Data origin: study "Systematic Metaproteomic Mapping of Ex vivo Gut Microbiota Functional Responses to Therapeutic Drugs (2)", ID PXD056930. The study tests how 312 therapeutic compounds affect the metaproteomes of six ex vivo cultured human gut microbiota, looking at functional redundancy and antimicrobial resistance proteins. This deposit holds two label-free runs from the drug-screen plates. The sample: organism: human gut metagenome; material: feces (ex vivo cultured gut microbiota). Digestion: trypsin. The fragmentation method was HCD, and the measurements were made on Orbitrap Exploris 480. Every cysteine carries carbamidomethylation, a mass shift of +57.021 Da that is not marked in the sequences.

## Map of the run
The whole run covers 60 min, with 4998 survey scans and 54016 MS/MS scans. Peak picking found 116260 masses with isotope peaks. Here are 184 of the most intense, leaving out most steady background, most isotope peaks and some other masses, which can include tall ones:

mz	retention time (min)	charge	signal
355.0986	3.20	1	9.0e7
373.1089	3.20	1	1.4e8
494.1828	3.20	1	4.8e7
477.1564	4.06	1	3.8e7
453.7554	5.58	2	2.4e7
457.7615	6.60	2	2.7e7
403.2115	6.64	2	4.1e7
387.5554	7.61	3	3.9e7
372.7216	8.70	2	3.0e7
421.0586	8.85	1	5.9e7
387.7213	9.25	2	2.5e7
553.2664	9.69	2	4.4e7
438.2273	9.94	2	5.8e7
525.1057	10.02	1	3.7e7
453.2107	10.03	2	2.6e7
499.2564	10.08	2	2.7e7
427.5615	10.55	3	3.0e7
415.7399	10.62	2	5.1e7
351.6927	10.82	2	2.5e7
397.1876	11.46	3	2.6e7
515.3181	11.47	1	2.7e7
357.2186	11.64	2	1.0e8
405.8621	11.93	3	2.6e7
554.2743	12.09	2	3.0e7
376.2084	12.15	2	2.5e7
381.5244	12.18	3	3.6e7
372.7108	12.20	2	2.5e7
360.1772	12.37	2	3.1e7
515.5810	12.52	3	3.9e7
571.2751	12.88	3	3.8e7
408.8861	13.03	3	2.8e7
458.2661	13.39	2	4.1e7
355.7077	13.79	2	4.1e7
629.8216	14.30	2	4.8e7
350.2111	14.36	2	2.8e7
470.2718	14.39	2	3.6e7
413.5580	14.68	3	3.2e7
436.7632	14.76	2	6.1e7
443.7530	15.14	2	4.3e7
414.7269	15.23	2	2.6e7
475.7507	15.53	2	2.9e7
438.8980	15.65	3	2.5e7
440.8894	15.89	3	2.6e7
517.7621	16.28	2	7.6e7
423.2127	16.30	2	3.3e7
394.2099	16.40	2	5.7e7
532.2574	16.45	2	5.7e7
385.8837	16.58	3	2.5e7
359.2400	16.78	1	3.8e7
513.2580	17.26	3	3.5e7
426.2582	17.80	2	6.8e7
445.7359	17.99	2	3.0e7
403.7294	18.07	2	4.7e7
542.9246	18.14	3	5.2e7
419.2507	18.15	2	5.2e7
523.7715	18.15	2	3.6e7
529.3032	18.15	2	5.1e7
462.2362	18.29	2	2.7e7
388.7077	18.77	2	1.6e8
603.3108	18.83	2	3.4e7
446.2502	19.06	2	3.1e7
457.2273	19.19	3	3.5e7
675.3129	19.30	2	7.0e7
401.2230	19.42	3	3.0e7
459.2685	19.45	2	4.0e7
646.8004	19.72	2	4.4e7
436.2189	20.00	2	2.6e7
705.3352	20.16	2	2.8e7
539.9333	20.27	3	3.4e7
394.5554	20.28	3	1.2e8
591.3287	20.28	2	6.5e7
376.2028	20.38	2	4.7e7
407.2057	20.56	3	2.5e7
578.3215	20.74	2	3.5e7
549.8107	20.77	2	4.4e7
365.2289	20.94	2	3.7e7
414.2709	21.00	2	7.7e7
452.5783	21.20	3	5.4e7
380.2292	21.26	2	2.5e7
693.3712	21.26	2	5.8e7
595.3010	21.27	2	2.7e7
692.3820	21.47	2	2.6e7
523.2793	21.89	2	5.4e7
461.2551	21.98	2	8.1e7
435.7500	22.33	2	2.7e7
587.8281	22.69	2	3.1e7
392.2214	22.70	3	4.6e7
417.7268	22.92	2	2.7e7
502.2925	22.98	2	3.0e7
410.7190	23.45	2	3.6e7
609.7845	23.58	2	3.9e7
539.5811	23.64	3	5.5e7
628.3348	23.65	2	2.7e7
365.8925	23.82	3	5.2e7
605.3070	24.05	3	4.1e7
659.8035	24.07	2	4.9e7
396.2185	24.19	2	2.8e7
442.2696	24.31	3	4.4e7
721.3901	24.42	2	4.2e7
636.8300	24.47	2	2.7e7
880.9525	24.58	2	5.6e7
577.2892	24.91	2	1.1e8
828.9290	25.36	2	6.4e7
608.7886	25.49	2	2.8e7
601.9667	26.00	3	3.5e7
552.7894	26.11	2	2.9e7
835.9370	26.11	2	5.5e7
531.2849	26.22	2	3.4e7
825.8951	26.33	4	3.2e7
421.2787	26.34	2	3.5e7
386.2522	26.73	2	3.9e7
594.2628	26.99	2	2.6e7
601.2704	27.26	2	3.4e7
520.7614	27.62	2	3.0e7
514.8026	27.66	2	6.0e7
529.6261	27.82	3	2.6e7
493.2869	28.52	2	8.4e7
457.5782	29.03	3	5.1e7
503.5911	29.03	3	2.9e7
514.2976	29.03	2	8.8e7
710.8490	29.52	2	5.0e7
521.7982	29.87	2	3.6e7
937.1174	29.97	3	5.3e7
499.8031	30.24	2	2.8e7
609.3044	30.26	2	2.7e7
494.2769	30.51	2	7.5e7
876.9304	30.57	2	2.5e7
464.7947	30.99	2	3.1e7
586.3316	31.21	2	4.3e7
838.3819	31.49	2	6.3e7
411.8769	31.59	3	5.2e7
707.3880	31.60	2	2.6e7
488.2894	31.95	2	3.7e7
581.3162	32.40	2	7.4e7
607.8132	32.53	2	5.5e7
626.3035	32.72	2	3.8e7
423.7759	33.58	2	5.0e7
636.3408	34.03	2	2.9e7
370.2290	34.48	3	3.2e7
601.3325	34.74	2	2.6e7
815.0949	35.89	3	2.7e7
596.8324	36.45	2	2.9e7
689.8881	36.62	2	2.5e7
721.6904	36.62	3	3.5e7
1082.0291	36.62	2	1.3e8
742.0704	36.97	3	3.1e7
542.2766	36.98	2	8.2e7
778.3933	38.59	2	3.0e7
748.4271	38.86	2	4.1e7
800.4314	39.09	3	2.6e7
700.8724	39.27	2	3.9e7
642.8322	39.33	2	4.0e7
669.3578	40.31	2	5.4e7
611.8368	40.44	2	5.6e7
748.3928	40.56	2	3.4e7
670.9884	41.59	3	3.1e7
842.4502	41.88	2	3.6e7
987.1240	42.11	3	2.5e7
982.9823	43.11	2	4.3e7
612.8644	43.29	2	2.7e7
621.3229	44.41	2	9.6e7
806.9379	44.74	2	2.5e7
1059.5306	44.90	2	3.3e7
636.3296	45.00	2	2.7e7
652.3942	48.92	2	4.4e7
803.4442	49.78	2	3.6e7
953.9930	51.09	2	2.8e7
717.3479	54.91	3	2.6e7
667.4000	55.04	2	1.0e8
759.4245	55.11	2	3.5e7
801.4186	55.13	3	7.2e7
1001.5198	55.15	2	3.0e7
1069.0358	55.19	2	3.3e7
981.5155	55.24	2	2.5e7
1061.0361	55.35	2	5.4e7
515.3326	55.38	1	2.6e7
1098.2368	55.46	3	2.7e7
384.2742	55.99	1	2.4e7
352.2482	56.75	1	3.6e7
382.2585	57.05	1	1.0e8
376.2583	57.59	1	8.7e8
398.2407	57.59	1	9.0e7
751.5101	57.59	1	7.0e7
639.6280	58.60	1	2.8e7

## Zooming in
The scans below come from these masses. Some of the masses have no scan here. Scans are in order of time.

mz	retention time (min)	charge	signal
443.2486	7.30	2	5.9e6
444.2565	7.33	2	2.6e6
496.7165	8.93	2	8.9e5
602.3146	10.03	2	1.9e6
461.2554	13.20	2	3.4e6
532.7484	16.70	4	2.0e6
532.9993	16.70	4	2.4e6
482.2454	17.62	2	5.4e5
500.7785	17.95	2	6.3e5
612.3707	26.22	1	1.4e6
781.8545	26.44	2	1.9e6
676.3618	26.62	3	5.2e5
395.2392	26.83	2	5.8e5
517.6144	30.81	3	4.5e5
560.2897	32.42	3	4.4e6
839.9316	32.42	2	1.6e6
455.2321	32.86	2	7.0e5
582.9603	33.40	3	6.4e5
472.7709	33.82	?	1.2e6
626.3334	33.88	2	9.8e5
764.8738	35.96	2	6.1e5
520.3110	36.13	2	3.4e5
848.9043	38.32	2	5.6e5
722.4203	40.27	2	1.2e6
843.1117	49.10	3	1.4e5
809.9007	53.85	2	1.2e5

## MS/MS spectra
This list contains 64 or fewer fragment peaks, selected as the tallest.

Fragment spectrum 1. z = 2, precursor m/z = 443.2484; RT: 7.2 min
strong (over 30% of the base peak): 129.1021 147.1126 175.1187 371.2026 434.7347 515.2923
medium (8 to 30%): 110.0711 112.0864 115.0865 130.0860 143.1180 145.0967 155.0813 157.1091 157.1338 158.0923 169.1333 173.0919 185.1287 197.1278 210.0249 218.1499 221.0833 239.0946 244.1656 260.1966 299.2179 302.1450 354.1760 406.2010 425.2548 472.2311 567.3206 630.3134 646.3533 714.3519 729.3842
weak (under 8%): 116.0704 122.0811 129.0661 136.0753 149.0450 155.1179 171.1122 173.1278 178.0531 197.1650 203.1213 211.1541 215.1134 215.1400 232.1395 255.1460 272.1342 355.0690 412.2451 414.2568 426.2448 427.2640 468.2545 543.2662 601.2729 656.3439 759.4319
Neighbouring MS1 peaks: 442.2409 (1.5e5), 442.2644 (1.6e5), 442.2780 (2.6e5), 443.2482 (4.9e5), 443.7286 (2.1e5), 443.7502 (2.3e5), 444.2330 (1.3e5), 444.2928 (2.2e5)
Putative peptide: RVDPVSGR [0.99]
Fragment assignments: {"immonium R-NH3": 112.0864, "y1-H2O": 157.1091, "y1-NH3": 158.0923, "y1": 175.1187, "y2-NH3": 215.1134, "y2": 232.1395, "y3-NH3": 302.1450, "b3-NH3": 354.1760, "b3": 371.2026, "precursor-NH3++": 434.7347, "b4": 468.2545, "y5": 515.2923, "b5": 567.3206, "y6": 630.3134, "y7": 729.3842}

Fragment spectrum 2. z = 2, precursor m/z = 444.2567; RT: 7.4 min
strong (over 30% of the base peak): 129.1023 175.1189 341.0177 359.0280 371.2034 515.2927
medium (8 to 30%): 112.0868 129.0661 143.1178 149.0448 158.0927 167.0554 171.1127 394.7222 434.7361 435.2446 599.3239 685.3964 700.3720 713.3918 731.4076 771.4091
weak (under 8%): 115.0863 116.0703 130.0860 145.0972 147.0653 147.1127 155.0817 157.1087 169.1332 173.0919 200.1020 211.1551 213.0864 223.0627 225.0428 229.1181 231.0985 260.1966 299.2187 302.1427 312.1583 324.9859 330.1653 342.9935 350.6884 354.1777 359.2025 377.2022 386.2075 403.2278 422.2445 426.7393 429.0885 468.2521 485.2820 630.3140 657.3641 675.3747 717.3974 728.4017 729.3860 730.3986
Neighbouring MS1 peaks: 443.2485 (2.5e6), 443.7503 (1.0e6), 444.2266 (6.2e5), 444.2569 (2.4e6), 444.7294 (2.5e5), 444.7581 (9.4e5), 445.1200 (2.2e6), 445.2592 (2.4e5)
Putative peptide: RVDPVSGR at M+2 [0.85]
Fragment assignments: {"immonium R-NH3": 112.0868, "y1-H2O": 157.1087, "y1-NH3": 158.0927, "y1": 175.1189, "y3-NH3": 302.1427, "b3-NH3": 354.1777, "b3": 371.2034, "precursor-NH3++": 434.7361, "b4": 468.2521, "y5": 515.2927, "y6": 630.3140, "y7": 729.3860}

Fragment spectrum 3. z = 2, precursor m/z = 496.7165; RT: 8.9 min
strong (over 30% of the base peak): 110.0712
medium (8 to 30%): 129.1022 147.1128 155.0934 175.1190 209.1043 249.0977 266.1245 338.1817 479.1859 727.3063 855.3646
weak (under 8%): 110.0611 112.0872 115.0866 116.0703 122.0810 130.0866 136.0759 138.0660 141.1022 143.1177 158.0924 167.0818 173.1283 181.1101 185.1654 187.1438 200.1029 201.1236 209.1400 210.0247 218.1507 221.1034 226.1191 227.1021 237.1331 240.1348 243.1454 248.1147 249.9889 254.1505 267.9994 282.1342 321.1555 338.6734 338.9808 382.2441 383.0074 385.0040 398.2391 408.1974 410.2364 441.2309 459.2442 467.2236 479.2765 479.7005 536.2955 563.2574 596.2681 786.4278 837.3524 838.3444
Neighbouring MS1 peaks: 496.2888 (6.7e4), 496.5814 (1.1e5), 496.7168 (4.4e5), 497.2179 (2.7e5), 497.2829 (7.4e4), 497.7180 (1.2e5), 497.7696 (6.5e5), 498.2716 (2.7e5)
Putative peptide: HQMEEYR [0.99]
Fragment assignments: {"immonium H": 110.0712, "immonium R-NH3": 112.0872, "immonium Y": 136.0759, "y1-NH3": 158.0924, "y1": 175.1190, "b2-H2O": 248.1147, "b2-NH3": 249.0977, "b2": 266.1245, "y2-NH3": 321.1555, "y2": 338.1817, "y3": 467.2236, "y4": 596.2681, "y5": 727.3063, "y6-H2O": 837.3524, "y6-NH3": 838.3444, "y6": 855.3646}

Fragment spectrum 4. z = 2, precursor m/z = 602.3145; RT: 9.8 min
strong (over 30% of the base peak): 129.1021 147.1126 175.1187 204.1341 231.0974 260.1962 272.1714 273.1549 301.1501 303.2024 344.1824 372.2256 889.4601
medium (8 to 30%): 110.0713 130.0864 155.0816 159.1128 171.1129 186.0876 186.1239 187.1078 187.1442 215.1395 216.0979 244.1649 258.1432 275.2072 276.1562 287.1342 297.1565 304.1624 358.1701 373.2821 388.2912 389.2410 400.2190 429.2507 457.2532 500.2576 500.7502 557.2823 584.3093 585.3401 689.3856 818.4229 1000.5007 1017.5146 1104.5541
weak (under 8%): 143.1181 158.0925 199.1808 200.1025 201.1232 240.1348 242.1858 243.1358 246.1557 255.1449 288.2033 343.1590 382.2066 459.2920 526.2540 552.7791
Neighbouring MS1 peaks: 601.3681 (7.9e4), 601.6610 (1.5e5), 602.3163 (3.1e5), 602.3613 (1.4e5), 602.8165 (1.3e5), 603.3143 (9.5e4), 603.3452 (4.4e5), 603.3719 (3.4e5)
Putative peptide: VSQAEADDIKK [0.99]
Fragment assignments: {"y1-H2O": 129.1021, "y1-NH3": 130.0864, "y1": 147.1126, "a2": 159.1128, "b2": 187.1078, "y2": 275.2072, "SQA internal": 287.1342, "b3-H2O": 297.1565, "y3": 388.2912, "y9-H2O++": 500.2576, "y9-NH3++": 500.7502, "y10++": 552.7791, "y6": 689.3856, "y7": 818.4229, "y8": 889.4601, "y9-NH3": 1000.5007, "y9": 1017.5146, "y10": 1104.5541}

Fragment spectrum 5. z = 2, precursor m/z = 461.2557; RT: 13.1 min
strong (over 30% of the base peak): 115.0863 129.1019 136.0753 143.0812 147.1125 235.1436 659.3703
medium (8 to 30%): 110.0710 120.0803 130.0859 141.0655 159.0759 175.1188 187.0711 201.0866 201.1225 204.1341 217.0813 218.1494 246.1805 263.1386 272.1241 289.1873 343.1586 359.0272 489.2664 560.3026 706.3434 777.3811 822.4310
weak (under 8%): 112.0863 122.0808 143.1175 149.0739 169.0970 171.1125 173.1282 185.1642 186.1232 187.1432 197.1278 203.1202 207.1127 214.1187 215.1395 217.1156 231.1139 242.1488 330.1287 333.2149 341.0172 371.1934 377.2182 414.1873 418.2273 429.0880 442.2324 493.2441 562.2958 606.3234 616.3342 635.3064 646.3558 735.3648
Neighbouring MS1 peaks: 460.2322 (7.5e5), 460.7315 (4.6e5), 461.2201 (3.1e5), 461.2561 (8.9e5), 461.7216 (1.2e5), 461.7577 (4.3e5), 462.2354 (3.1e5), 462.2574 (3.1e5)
Putative peptide: VYVAAEAAK [0.99]
Fragment assignments: {"AA-CO internal": 115.0863, "y1-H2O": 129.1019, "y1-NH3": 130.0859, "immonium Y": 136.0753, "AA internal": 143.0812, "VA-CO internal": 143.1175, "y1": 147.1125, "VA internal": 171.1125, "AE internal": 201.0866, "y2-NH3": 201.1225, "y2": 218.1494, "a2": 235.1436, "VAA internal": 242.1488, "b2": 263.1386, "AAE internal": 272.1241, "y3": 289.1873, "AAEA internal": 343.1586, "VAAE internal": 371.1934, "y4": 418.2273, "y5": 489.2664, "y6": 560.3026, "y7": 659.3703, "y8": 822.4310}

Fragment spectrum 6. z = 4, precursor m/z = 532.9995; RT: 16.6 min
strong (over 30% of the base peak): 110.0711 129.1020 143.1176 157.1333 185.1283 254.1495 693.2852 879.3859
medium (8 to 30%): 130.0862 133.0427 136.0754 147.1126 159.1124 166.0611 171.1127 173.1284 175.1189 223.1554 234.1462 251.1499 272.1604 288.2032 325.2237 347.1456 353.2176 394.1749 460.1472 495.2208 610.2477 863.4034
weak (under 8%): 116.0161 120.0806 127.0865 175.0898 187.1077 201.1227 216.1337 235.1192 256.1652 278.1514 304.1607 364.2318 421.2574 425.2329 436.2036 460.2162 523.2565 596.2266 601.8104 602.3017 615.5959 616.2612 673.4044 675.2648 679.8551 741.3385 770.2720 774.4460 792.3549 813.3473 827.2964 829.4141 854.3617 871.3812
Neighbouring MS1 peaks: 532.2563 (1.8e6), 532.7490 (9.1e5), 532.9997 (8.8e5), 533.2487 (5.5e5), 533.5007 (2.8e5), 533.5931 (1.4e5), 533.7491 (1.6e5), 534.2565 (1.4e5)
Putative peptide: GIIHINKEHCVGCDTCSK at M+1 [0.99]
Fragment assignments: {"immonium H": 110.0711, "y1-H2O": 129.1020, "y1-NH3": 130.0862, "immonium C(cam)": 133.0427, "a2": 143.1176, "y1": 147.1126, "b2": 171.1127, "y2-H2O": 216.1337, "y2": 234.1462, "IIH internal": 364.2318, "y3": 394.1749, "b4": 421.2574, "y4": 495.2208, "b10++": 601.8104, "y5": 610.2477, "y15+++": 615.5959, "b12++": 679.8551, "y6": 770.2720, "y7": 827.2964, "y14++": 854.3617}

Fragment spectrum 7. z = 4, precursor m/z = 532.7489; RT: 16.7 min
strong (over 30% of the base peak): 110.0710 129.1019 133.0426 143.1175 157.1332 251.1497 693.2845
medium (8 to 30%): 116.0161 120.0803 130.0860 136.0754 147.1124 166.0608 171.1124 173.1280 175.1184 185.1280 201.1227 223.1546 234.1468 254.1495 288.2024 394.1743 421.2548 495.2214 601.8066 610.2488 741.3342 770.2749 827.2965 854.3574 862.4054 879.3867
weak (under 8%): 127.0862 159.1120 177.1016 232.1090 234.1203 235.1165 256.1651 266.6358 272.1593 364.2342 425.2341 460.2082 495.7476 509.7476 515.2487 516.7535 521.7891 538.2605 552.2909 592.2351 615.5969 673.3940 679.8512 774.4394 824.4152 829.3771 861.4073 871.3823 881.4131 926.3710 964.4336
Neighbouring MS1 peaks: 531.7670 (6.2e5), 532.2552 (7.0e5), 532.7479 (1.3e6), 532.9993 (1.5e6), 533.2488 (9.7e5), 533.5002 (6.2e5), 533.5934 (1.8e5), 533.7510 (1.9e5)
Putative peptide: GIIHINKEHCVGCDTCSK [0.99]
Fragment assignments: {"immonium H": 110.0710, "y1-H2O": 129.1019, "y1-NH3": 130.0860, "immonium C(cam)": 133.0426, "a2": 143.1175, "y1": 147.1124, "b2": 171.1124, "y2": 234.1468, "IIH internal": 364.2342, "y3": 394.1743, "b4": 421.2548, "y4": 495.2214, "b9++": 521.7891, "y5-H2O": 592.2351, "b10++": 601.8066, "y5": 610.2488, "y15+++": 615.5969, "b12++": 679.8512, "y6": 770.2749, "y7": 827.2965, "y14++": 854.3574, "y8": 926.3710}

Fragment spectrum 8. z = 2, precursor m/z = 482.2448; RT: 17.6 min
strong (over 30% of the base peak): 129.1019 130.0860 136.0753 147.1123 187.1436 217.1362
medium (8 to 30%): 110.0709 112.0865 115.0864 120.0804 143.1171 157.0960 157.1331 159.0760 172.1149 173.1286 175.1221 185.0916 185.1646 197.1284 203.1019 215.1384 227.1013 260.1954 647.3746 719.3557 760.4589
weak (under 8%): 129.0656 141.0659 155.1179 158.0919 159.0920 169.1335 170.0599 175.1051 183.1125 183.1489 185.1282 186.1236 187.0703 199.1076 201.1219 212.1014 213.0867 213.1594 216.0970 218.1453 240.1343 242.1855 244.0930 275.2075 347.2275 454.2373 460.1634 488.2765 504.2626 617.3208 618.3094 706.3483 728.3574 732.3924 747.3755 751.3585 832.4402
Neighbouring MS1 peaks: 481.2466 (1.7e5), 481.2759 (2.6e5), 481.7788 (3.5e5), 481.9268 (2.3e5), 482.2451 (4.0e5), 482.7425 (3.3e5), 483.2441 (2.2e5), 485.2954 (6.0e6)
Putative peptide: MLTNEDIK [0.99]
Fragment assignments: {"y1-H2O": 129.1019, "y1-NH3": 130.0860, "y1": 147.1123, "a2": 217.1362, "y2-H2O": 242.1855, "y2": 260.1954, "TNED internal": 460.1634, "y4": 504.2626, "y5": 618.3094, "y6": 719.3557, "y7": 832.4402}

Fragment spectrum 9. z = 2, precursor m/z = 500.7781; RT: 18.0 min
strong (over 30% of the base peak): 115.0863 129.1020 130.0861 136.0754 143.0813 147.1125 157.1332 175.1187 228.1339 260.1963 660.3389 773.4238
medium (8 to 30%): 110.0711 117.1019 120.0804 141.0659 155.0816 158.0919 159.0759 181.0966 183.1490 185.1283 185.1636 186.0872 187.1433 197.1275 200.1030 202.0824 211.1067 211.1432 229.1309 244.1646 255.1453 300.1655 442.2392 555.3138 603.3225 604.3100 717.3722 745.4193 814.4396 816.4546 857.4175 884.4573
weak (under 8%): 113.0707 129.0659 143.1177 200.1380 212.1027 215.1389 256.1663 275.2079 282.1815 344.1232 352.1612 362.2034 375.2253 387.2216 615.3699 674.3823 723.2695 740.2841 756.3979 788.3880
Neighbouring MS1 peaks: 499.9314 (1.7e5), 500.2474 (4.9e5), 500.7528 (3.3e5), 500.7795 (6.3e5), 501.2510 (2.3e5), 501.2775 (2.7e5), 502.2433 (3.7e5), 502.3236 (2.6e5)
Putative peptide: VQIGSNNIR [0.75]
Fragment assignments: {"y1-NH3": 158.0919, "y1": 175.1187, "a2": 200.1380, "b2-NH3": 211.1067, "b2": 228.1339, "y7++": 387.2216, "y8-H2O++": 442.2392, "y5": 603.3225, "y6": 660.3389, "y7-NH3": 756.3979, "y7": 773.4238, "y8-NH3": 884.4573}

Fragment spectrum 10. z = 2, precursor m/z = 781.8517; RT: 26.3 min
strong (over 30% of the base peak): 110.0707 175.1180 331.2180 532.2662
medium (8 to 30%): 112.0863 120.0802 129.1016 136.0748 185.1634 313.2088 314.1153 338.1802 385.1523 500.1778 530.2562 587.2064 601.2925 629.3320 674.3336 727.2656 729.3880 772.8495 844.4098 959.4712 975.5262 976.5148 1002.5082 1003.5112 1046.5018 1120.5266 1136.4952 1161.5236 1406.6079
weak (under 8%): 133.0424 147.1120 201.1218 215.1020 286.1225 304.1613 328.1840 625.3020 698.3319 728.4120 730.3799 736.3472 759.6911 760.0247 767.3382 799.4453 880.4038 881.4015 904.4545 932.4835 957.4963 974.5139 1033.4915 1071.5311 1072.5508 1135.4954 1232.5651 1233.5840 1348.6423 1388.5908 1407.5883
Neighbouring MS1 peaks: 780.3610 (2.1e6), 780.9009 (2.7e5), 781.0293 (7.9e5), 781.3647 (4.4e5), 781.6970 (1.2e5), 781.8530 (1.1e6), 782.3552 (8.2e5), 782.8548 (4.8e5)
Putative peptide: no reliable match

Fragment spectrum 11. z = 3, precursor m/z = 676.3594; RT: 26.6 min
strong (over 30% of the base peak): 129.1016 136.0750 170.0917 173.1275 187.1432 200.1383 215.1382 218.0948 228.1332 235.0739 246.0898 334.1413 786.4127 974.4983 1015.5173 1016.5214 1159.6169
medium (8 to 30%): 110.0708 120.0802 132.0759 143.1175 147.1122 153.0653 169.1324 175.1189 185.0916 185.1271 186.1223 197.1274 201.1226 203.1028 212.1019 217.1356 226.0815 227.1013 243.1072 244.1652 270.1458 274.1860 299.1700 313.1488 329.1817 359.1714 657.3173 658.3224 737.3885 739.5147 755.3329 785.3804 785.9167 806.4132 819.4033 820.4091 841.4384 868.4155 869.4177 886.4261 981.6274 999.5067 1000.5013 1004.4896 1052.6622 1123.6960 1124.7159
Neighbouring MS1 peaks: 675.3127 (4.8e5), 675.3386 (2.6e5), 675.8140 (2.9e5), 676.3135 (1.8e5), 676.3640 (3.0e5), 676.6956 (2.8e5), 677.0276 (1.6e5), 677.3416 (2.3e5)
Putative peptide: TLNQPNTVGKPFNNVEVR [0.90]
Fragment assignments: {"immonium F": 120.0802, "y1": 175.1189, "a2": 187.1432, "b2-H2O": 197.1274, "b2": 215.1382, "y2": 274.1860, "PNT internal": 313.1488, "b3": 329.1817, "PFN internal": 359.1714, "y13++": 737.3885, "y14++": 785.9167, "y14++ isotope": 786.4127, "y15-NH3++": 841.4384, "y8": 974.4983, "y10": 1159.6169}

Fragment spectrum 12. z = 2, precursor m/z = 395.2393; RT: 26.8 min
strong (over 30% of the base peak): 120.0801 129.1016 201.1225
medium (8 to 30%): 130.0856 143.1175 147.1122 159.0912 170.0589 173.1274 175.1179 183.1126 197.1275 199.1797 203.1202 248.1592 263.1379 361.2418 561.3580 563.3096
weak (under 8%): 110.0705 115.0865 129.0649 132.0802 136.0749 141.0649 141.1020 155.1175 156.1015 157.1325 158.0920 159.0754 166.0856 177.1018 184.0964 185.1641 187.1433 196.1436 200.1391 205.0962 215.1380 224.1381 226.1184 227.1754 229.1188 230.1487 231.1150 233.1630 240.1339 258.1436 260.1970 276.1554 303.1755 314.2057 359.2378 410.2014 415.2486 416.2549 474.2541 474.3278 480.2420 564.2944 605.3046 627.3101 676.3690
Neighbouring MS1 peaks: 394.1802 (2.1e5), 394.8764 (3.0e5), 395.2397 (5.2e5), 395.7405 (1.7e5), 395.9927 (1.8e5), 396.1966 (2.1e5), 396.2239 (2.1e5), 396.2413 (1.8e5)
Putative peptide: no confident match

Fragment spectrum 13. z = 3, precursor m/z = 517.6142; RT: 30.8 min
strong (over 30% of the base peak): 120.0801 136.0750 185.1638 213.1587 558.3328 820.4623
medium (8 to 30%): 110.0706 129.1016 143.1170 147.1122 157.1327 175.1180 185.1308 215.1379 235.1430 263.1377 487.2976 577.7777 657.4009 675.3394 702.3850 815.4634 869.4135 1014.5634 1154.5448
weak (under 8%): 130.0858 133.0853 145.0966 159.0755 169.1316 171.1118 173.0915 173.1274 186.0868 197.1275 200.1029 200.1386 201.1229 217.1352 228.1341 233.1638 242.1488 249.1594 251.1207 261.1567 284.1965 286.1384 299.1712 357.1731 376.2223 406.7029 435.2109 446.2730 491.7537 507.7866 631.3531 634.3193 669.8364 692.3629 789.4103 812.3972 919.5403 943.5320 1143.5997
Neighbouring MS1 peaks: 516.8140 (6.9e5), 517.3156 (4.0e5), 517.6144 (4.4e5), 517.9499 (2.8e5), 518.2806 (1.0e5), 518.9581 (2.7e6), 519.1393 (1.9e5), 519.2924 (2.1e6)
Putative peptide: VLAIGDIGHNDSIAR [0.99]
Fragment assignments: {"immonium H": 110.0706, "y1": 175.1180, "a2": 185.1638, "b2": 213.1587, "AIG internal": 242.1488, "b3": 284.1965, "IGD internal": 286.1384, "AIGD internal": 357.1731, "y7++": 406.7029, "y8++": 435.2109, "y4": 446.2730, "y9++": 491.7537, "y11++": 577.7777, "y12++": 634.3193, "y13++": 669.8364, "y6": 675.3394, "y7": 812.3972, "y8": 869.4135, "y11": 1154.5448}

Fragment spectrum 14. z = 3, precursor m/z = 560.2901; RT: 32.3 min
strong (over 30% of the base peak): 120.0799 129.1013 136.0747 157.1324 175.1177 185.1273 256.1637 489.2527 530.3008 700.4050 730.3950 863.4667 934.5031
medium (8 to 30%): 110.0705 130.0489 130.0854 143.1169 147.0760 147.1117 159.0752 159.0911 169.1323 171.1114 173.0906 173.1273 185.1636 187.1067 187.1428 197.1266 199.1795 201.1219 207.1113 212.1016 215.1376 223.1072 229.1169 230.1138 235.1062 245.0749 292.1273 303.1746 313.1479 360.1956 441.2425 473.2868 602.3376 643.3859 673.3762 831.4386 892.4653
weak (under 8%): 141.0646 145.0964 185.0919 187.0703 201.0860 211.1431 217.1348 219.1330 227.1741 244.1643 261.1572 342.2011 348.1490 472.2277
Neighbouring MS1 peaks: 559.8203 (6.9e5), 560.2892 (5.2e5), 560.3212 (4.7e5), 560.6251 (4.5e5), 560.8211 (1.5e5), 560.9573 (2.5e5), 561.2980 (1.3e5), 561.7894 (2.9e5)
Putative peptide: FKDEVGTATGALWQR [0.99]
Fragment assignments: {"immonium F": 120.0799, "immonium W": 159.0911, "y1": 175.1177, "y2": 303.1746, "y3-NH3": 472.2277, "y3": 489.2527, "y4": 602.3376, "y5": 673.3762, "y6": 730.3950, "y7": 831.4386}

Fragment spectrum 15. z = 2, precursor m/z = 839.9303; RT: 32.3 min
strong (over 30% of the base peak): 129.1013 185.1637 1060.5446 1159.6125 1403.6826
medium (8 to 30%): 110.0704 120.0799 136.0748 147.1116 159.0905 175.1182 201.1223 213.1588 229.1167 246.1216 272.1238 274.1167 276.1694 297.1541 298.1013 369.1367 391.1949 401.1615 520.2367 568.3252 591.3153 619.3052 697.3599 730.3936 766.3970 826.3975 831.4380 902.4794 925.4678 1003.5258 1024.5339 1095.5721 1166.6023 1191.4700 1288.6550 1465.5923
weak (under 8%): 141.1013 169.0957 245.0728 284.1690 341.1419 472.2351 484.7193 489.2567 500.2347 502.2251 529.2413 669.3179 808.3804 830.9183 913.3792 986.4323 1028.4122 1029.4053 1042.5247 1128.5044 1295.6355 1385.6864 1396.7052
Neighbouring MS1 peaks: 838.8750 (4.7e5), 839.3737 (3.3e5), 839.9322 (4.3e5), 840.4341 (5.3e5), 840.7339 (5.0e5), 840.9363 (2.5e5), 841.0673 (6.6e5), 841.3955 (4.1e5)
The same neutral mass as scan 14, in a different charge state and at about the same time. Recurring here: scan 14's y1, y3, y6 and y7.
Putative peptide: FKDEVGTATGALWQR [0.99]
Fragment assignments: {"immonium F": 120.0799, "immonium W": 159.0905, "y1": 175.1182, "EV-CO internal": 201.1223, "EV internal": 229.1167, "DE internal": 245.0728, "b2": 276.1694, "b3": 391.1949, "DEVG internal": 401.1615, "KDEV internal": 472.2351, "y3": 489.2567, "b4-H2O": 502.2251, "b4": 520.2367, "b5": 619.3052, "y6": 730.3936, "y14++": 766.3970, "precursor-H2O++": 830.9183, "y7": 831.4380, "y8": 902.4794, "y9": 1003.5258, "y10-H2O": 1042.5247, "y10": 1060.5446, "y11": 1159.6125, "y12": 1288.6550, "y13-H2O": 1385.6864, "y13": 1403.6826}

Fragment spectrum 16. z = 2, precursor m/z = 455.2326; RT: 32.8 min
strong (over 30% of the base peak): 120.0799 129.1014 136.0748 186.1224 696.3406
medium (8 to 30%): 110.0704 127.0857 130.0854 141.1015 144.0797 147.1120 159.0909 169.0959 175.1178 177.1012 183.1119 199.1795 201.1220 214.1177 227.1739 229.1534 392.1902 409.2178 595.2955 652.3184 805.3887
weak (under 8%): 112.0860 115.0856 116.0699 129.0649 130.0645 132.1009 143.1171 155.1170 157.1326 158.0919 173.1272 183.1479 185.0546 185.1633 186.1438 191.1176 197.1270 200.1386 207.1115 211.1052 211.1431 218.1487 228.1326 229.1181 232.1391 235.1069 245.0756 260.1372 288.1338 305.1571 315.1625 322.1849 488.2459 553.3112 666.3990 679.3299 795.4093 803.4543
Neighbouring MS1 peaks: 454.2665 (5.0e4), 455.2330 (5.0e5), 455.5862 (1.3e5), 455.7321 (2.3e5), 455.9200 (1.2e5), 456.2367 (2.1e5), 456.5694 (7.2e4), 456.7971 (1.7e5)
Putative peptide: NVTWSFR [0.99]
Fragment assignments: {"immonium R-NH3": 112.0860, "immonium F": 120.0799, "y1-NH3": 158.0919, "immonium W": 159.0909, "VT-CO internal": 173.1272, "y1": 175.1178, "VT-H2O internal": 183.1119, "a2": 186.1224, "VT internal": 201.1220, "SF-CO internal": 207.1115, "b2": 214.1177, "SF internal": 235.1069, "TW-CO internal": 260.1372, "TW internal": 288.1338, "y2-NH3": 305.1571, "b3": 315.1625, "y2": 322.1849, "y3-NH3": 392.1902, "y3": 409.2178, "y4": 595.2955, "y5": 696.3406, "y6": 795.4093}

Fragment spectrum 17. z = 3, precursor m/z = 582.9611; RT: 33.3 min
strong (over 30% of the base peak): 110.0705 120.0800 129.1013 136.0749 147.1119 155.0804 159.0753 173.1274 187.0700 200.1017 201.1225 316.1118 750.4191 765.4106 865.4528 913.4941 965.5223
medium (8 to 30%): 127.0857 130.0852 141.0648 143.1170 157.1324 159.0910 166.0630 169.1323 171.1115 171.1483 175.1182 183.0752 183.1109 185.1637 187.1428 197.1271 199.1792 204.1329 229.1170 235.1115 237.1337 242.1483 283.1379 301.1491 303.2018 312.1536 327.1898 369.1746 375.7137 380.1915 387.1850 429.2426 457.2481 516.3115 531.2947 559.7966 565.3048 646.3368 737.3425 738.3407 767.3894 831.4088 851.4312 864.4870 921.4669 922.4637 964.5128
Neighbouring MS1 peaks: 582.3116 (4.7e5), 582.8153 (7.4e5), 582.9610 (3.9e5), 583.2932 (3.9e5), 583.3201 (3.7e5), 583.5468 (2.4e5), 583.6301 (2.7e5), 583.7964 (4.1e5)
Putative peptide: GEEVVDGPVDPHDILR [0.99]
Fragment assignments: {"immonium H": 110.0705, "a2": 159.0753, "y1": 175.1182, "b2": 187.0700, "PVD internal": 312.1536, "b3": 316.1118, "y5++": 327.1898, "VDGP internal": 369.1746, "y6++": 375.7137, "y4": 516.3115, "y10++": 559.7966, "y6": 750.4191, "y7": 865.4528, "y8": 964.5128}

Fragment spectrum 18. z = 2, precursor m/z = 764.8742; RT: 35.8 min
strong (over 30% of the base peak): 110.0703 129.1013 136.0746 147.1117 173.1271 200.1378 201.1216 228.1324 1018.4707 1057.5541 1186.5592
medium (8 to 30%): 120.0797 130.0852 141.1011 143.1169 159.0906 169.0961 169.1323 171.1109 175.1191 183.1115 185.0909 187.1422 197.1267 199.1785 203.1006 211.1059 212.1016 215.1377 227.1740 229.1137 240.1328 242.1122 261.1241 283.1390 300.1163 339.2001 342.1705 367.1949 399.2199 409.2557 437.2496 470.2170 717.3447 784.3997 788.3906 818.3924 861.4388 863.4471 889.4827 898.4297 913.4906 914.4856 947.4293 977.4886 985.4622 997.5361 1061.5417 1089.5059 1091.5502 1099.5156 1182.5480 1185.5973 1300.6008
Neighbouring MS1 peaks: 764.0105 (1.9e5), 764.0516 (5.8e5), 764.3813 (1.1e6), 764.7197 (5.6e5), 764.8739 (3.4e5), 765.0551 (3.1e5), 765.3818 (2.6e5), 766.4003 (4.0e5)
Putative peptide: NLNPAAETPQWMR at M+1 [0.99]
Fragment assignments: {"immonium W": 159.0906, "y1": 175.1191, "a2": 200.1378, "b2-NH3": 211.1059, "b2": 228.1324, "PAA internal": 240.1328, "NPA internal": 283.1390, "b3": 342.1705, "y5": 717.3447, "y6": 818.3924, "y7": 947.4293, "y8": 1018.4707, "y9": 1089.5059, "y10": 1186.5592, "y11": 1300.6008}

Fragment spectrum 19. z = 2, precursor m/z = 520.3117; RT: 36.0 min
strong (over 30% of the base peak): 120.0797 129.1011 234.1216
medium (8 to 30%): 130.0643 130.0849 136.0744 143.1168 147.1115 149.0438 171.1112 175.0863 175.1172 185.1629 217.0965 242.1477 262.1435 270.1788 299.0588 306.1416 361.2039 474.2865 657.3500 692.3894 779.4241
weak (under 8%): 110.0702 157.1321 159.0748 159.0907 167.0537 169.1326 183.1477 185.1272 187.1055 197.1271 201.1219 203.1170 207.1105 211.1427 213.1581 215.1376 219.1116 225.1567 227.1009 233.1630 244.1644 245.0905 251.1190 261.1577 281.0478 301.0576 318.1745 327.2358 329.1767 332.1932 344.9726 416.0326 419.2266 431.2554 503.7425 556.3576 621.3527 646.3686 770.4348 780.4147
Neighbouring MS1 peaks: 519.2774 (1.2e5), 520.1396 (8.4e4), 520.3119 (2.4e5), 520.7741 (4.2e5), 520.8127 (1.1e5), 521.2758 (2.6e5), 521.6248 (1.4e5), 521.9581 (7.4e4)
Putative peptide: GLVIPELNGK [0.99]
Fragment assignments: {"y1-H2O": 129.1011, "y1-NH3": 130.0849, "a2": 143.1168, "y1": 147.1115, "b2": 171.1112, "y2-NH3": 187.1055, "b3": 270.1788, "y3": 318.1745, "y6++": 329.1767, "y4": 431.2554, "y6": 657.3500, "y7": 770.4348}

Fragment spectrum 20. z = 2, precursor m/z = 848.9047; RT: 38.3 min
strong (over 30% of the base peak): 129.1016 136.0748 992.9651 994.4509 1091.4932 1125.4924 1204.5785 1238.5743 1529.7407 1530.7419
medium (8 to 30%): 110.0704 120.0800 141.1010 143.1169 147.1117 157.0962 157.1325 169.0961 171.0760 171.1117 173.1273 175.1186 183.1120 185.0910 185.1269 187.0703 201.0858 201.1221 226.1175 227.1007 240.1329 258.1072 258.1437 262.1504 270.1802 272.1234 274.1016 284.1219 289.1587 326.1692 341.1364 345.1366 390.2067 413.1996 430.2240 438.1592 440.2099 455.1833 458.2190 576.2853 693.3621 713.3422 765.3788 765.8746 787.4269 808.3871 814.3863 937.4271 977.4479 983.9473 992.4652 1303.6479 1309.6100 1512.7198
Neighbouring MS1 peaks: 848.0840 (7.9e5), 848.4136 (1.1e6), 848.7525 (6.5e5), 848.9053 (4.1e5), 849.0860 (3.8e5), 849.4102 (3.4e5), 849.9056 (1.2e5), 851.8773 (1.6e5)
Putative peptide: LSGEALMGEDSFGINR at M+1 [0.99]
Fragment assignments: {"immonium F": 120.0800, "a2": 173.1273, "y1": 175.1186, "b2-H2O": 183.1120, "b2": 201.1221, "b3-H2O": 240.1329, "GEA internal": 258.1072, "b3": 258.1437, "SGE internal": 274.1016, "y2": 289.1587, "SGEA internal": 345.1366, "a5": 430.2240, "b5-H2O": 440.2099, "b5": 458.2190, "y6": 693.3621, "y7": 808.3871, "y8": 937.4271, "y9": 994.4509, "y10": 1125.4924, "y11": 1238.5743, "y12": 1309.6100}

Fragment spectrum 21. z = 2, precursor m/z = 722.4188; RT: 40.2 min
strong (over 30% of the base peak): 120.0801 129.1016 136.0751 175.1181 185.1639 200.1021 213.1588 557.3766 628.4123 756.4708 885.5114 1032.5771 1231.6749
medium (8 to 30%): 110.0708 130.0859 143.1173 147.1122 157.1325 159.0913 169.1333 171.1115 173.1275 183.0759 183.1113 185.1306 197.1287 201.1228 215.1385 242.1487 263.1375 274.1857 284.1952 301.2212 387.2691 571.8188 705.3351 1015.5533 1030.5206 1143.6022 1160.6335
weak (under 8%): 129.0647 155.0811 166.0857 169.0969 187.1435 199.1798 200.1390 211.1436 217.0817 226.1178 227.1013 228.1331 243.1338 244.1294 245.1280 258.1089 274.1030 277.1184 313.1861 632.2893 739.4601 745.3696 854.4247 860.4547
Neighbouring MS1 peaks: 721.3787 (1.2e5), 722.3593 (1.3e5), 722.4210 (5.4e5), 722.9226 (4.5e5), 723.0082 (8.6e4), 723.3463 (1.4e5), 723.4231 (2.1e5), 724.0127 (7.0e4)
Putative peptide: VLAQFEQAGLIVR [0.99]
Fragment assignments: {"immonium F": 120.0801, "AG internal": 129.0647, "GL-CO internal": 143.1173, "GL internal": 171.1115, "y1": 175.1181, "a2": 185.1639, "AQ internal": 200.1021, "b2": 213.1588, "AGL internal": 242.1487, "EQ internal": 258.1089, "y2": 274.1857, "FE internal": 277.1184, "b3": 284.1952, "LAQ internal": 313.1861, "y3": 387.2691, "y5": 557.3766, "y10-H2O++": 571.8188, "y6": 628.4123, "y7": 756.4708, "y8": 885.5114, "y9-NH3": 1015.5533, "y9": 1032.5771, "y10-NH3": 1143.6022, "y10": 1160.6335, "y11": 1231.6749}

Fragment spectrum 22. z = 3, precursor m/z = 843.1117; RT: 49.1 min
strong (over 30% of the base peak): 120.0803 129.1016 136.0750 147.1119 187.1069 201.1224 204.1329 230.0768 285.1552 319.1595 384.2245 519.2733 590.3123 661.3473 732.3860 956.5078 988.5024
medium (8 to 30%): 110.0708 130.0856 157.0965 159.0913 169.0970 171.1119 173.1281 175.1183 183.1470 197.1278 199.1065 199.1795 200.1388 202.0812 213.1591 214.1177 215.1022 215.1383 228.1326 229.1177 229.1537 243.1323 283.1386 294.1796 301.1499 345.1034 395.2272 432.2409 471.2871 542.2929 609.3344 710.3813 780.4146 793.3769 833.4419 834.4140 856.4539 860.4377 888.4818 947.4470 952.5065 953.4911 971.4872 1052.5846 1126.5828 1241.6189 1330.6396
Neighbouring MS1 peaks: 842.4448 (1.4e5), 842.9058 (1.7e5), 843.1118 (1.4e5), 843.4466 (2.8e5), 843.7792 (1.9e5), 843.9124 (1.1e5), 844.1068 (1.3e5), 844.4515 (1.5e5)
Putative peptide: GVQVLEATVSNVNDIQQAAASLN[+0.9840]GK [0.90]
Fragment assignments: {"a2": 129.1016, "y1-NH3": 130.0856, "y1": 147.1119, "b2": 157.0965, "TV-CO internal": 173.1281, "y2-NH3": 187.1069, "VQ-CO internal": 200.1388, "TV internal": 201.1224, "SN internal": 202.0812, "y2": 204.1329, "VL internal": 213.1591, "NV internal": 214.1177, "LE-CO internal": 215.1383, "VQ internal": 228.1326, "DI internal": 229.1177, "ND internal": 230.0768, "LE internal": 243.1323, "b3": 285.1552, "y3-H2O": 301.1499, "y3": 319.1595, "b4": 384.2245, "y4": 432.2409, "y5": 519.2733, "y11-H2O++": 542.2929, "y6": 590.3123, "y7": 661.3473, "y8": 732.3860, "b8-H2O": 780.4146, "y9": 860.4377, "y10-NH3": 971.4872, "y10": 988.5024, "y13": 1330.6396}

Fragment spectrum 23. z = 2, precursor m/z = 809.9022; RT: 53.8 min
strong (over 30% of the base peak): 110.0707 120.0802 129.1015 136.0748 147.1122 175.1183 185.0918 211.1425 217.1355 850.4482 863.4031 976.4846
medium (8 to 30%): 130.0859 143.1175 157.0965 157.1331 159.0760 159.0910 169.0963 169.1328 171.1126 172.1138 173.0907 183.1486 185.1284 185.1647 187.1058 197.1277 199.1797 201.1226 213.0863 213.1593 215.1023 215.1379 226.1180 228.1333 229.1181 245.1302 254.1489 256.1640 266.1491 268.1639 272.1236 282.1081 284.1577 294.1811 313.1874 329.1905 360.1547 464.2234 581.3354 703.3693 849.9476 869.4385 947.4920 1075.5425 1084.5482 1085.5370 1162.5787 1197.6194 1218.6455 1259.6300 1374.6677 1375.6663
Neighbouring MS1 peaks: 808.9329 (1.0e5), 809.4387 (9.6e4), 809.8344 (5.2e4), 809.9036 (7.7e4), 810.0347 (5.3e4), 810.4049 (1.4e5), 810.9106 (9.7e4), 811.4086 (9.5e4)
Putative peptide: MIDPSVLGNLDWMK [0.99]
Fragment assignments: {"y1-H2O": 129.1015, "y1-NH3": 130.0859, "y1": 147.1122, "immonium W": 159.0910, "a2": 217.1355, "b2": 245.1302, "PSV-H2O internal": 266.1491, "PSV internal": 284.1577, "b3": 360.1547, "y3": 464.2234, "y7": 863.4031, "y8": 976.4846, "y9": 1075.5425, "y10": 1162.5787, "y11": 1259.6300, "y12": 1374.6677, "y12 isotope": 1375.6663}

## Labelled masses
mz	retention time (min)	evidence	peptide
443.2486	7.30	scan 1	RVDPVSGR
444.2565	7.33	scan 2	RVDPVSGR at M+2
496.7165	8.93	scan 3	HQMEEYR
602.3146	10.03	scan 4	VSQAEADDIKK
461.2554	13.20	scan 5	VYVAAEAAK
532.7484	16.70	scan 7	GIIHINKEHCVGCDTCSK
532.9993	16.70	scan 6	GIIHINKEHCVGCDTCSK at M+1
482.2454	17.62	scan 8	MLTNEDIK
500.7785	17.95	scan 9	VQIGSNNIR (uncertain)
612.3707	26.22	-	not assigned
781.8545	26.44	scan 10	not assigned
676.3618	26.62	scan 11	TLNQPNTVGKPFNNVEVR
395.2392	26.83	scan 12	not assigned
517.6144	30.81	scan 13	VLAIGDIGHNDSIAR
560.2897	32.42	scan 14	FKDEVGTATGALWQR
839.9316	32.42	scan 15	FKDEVGTATGALWQR
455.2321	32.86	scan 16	NVTWSFR
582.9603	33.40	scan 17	GEEVVDGPVDPHDILR
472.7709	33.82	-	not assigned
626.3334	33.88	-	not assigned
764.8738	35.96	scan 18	NLNPAAETPQWMR at M+1
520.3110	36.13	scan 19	GLVIPELNGK
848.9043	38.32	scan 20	LSGEALMGEDSFGINR at M+1
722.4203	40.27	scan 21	VLAQFEQAGLIVR
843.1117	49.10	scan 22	GVQVLEATVSNVNDIQQAAASLN[+0.9840]GK
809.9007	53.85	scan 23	MIDPSVLGNLDWMK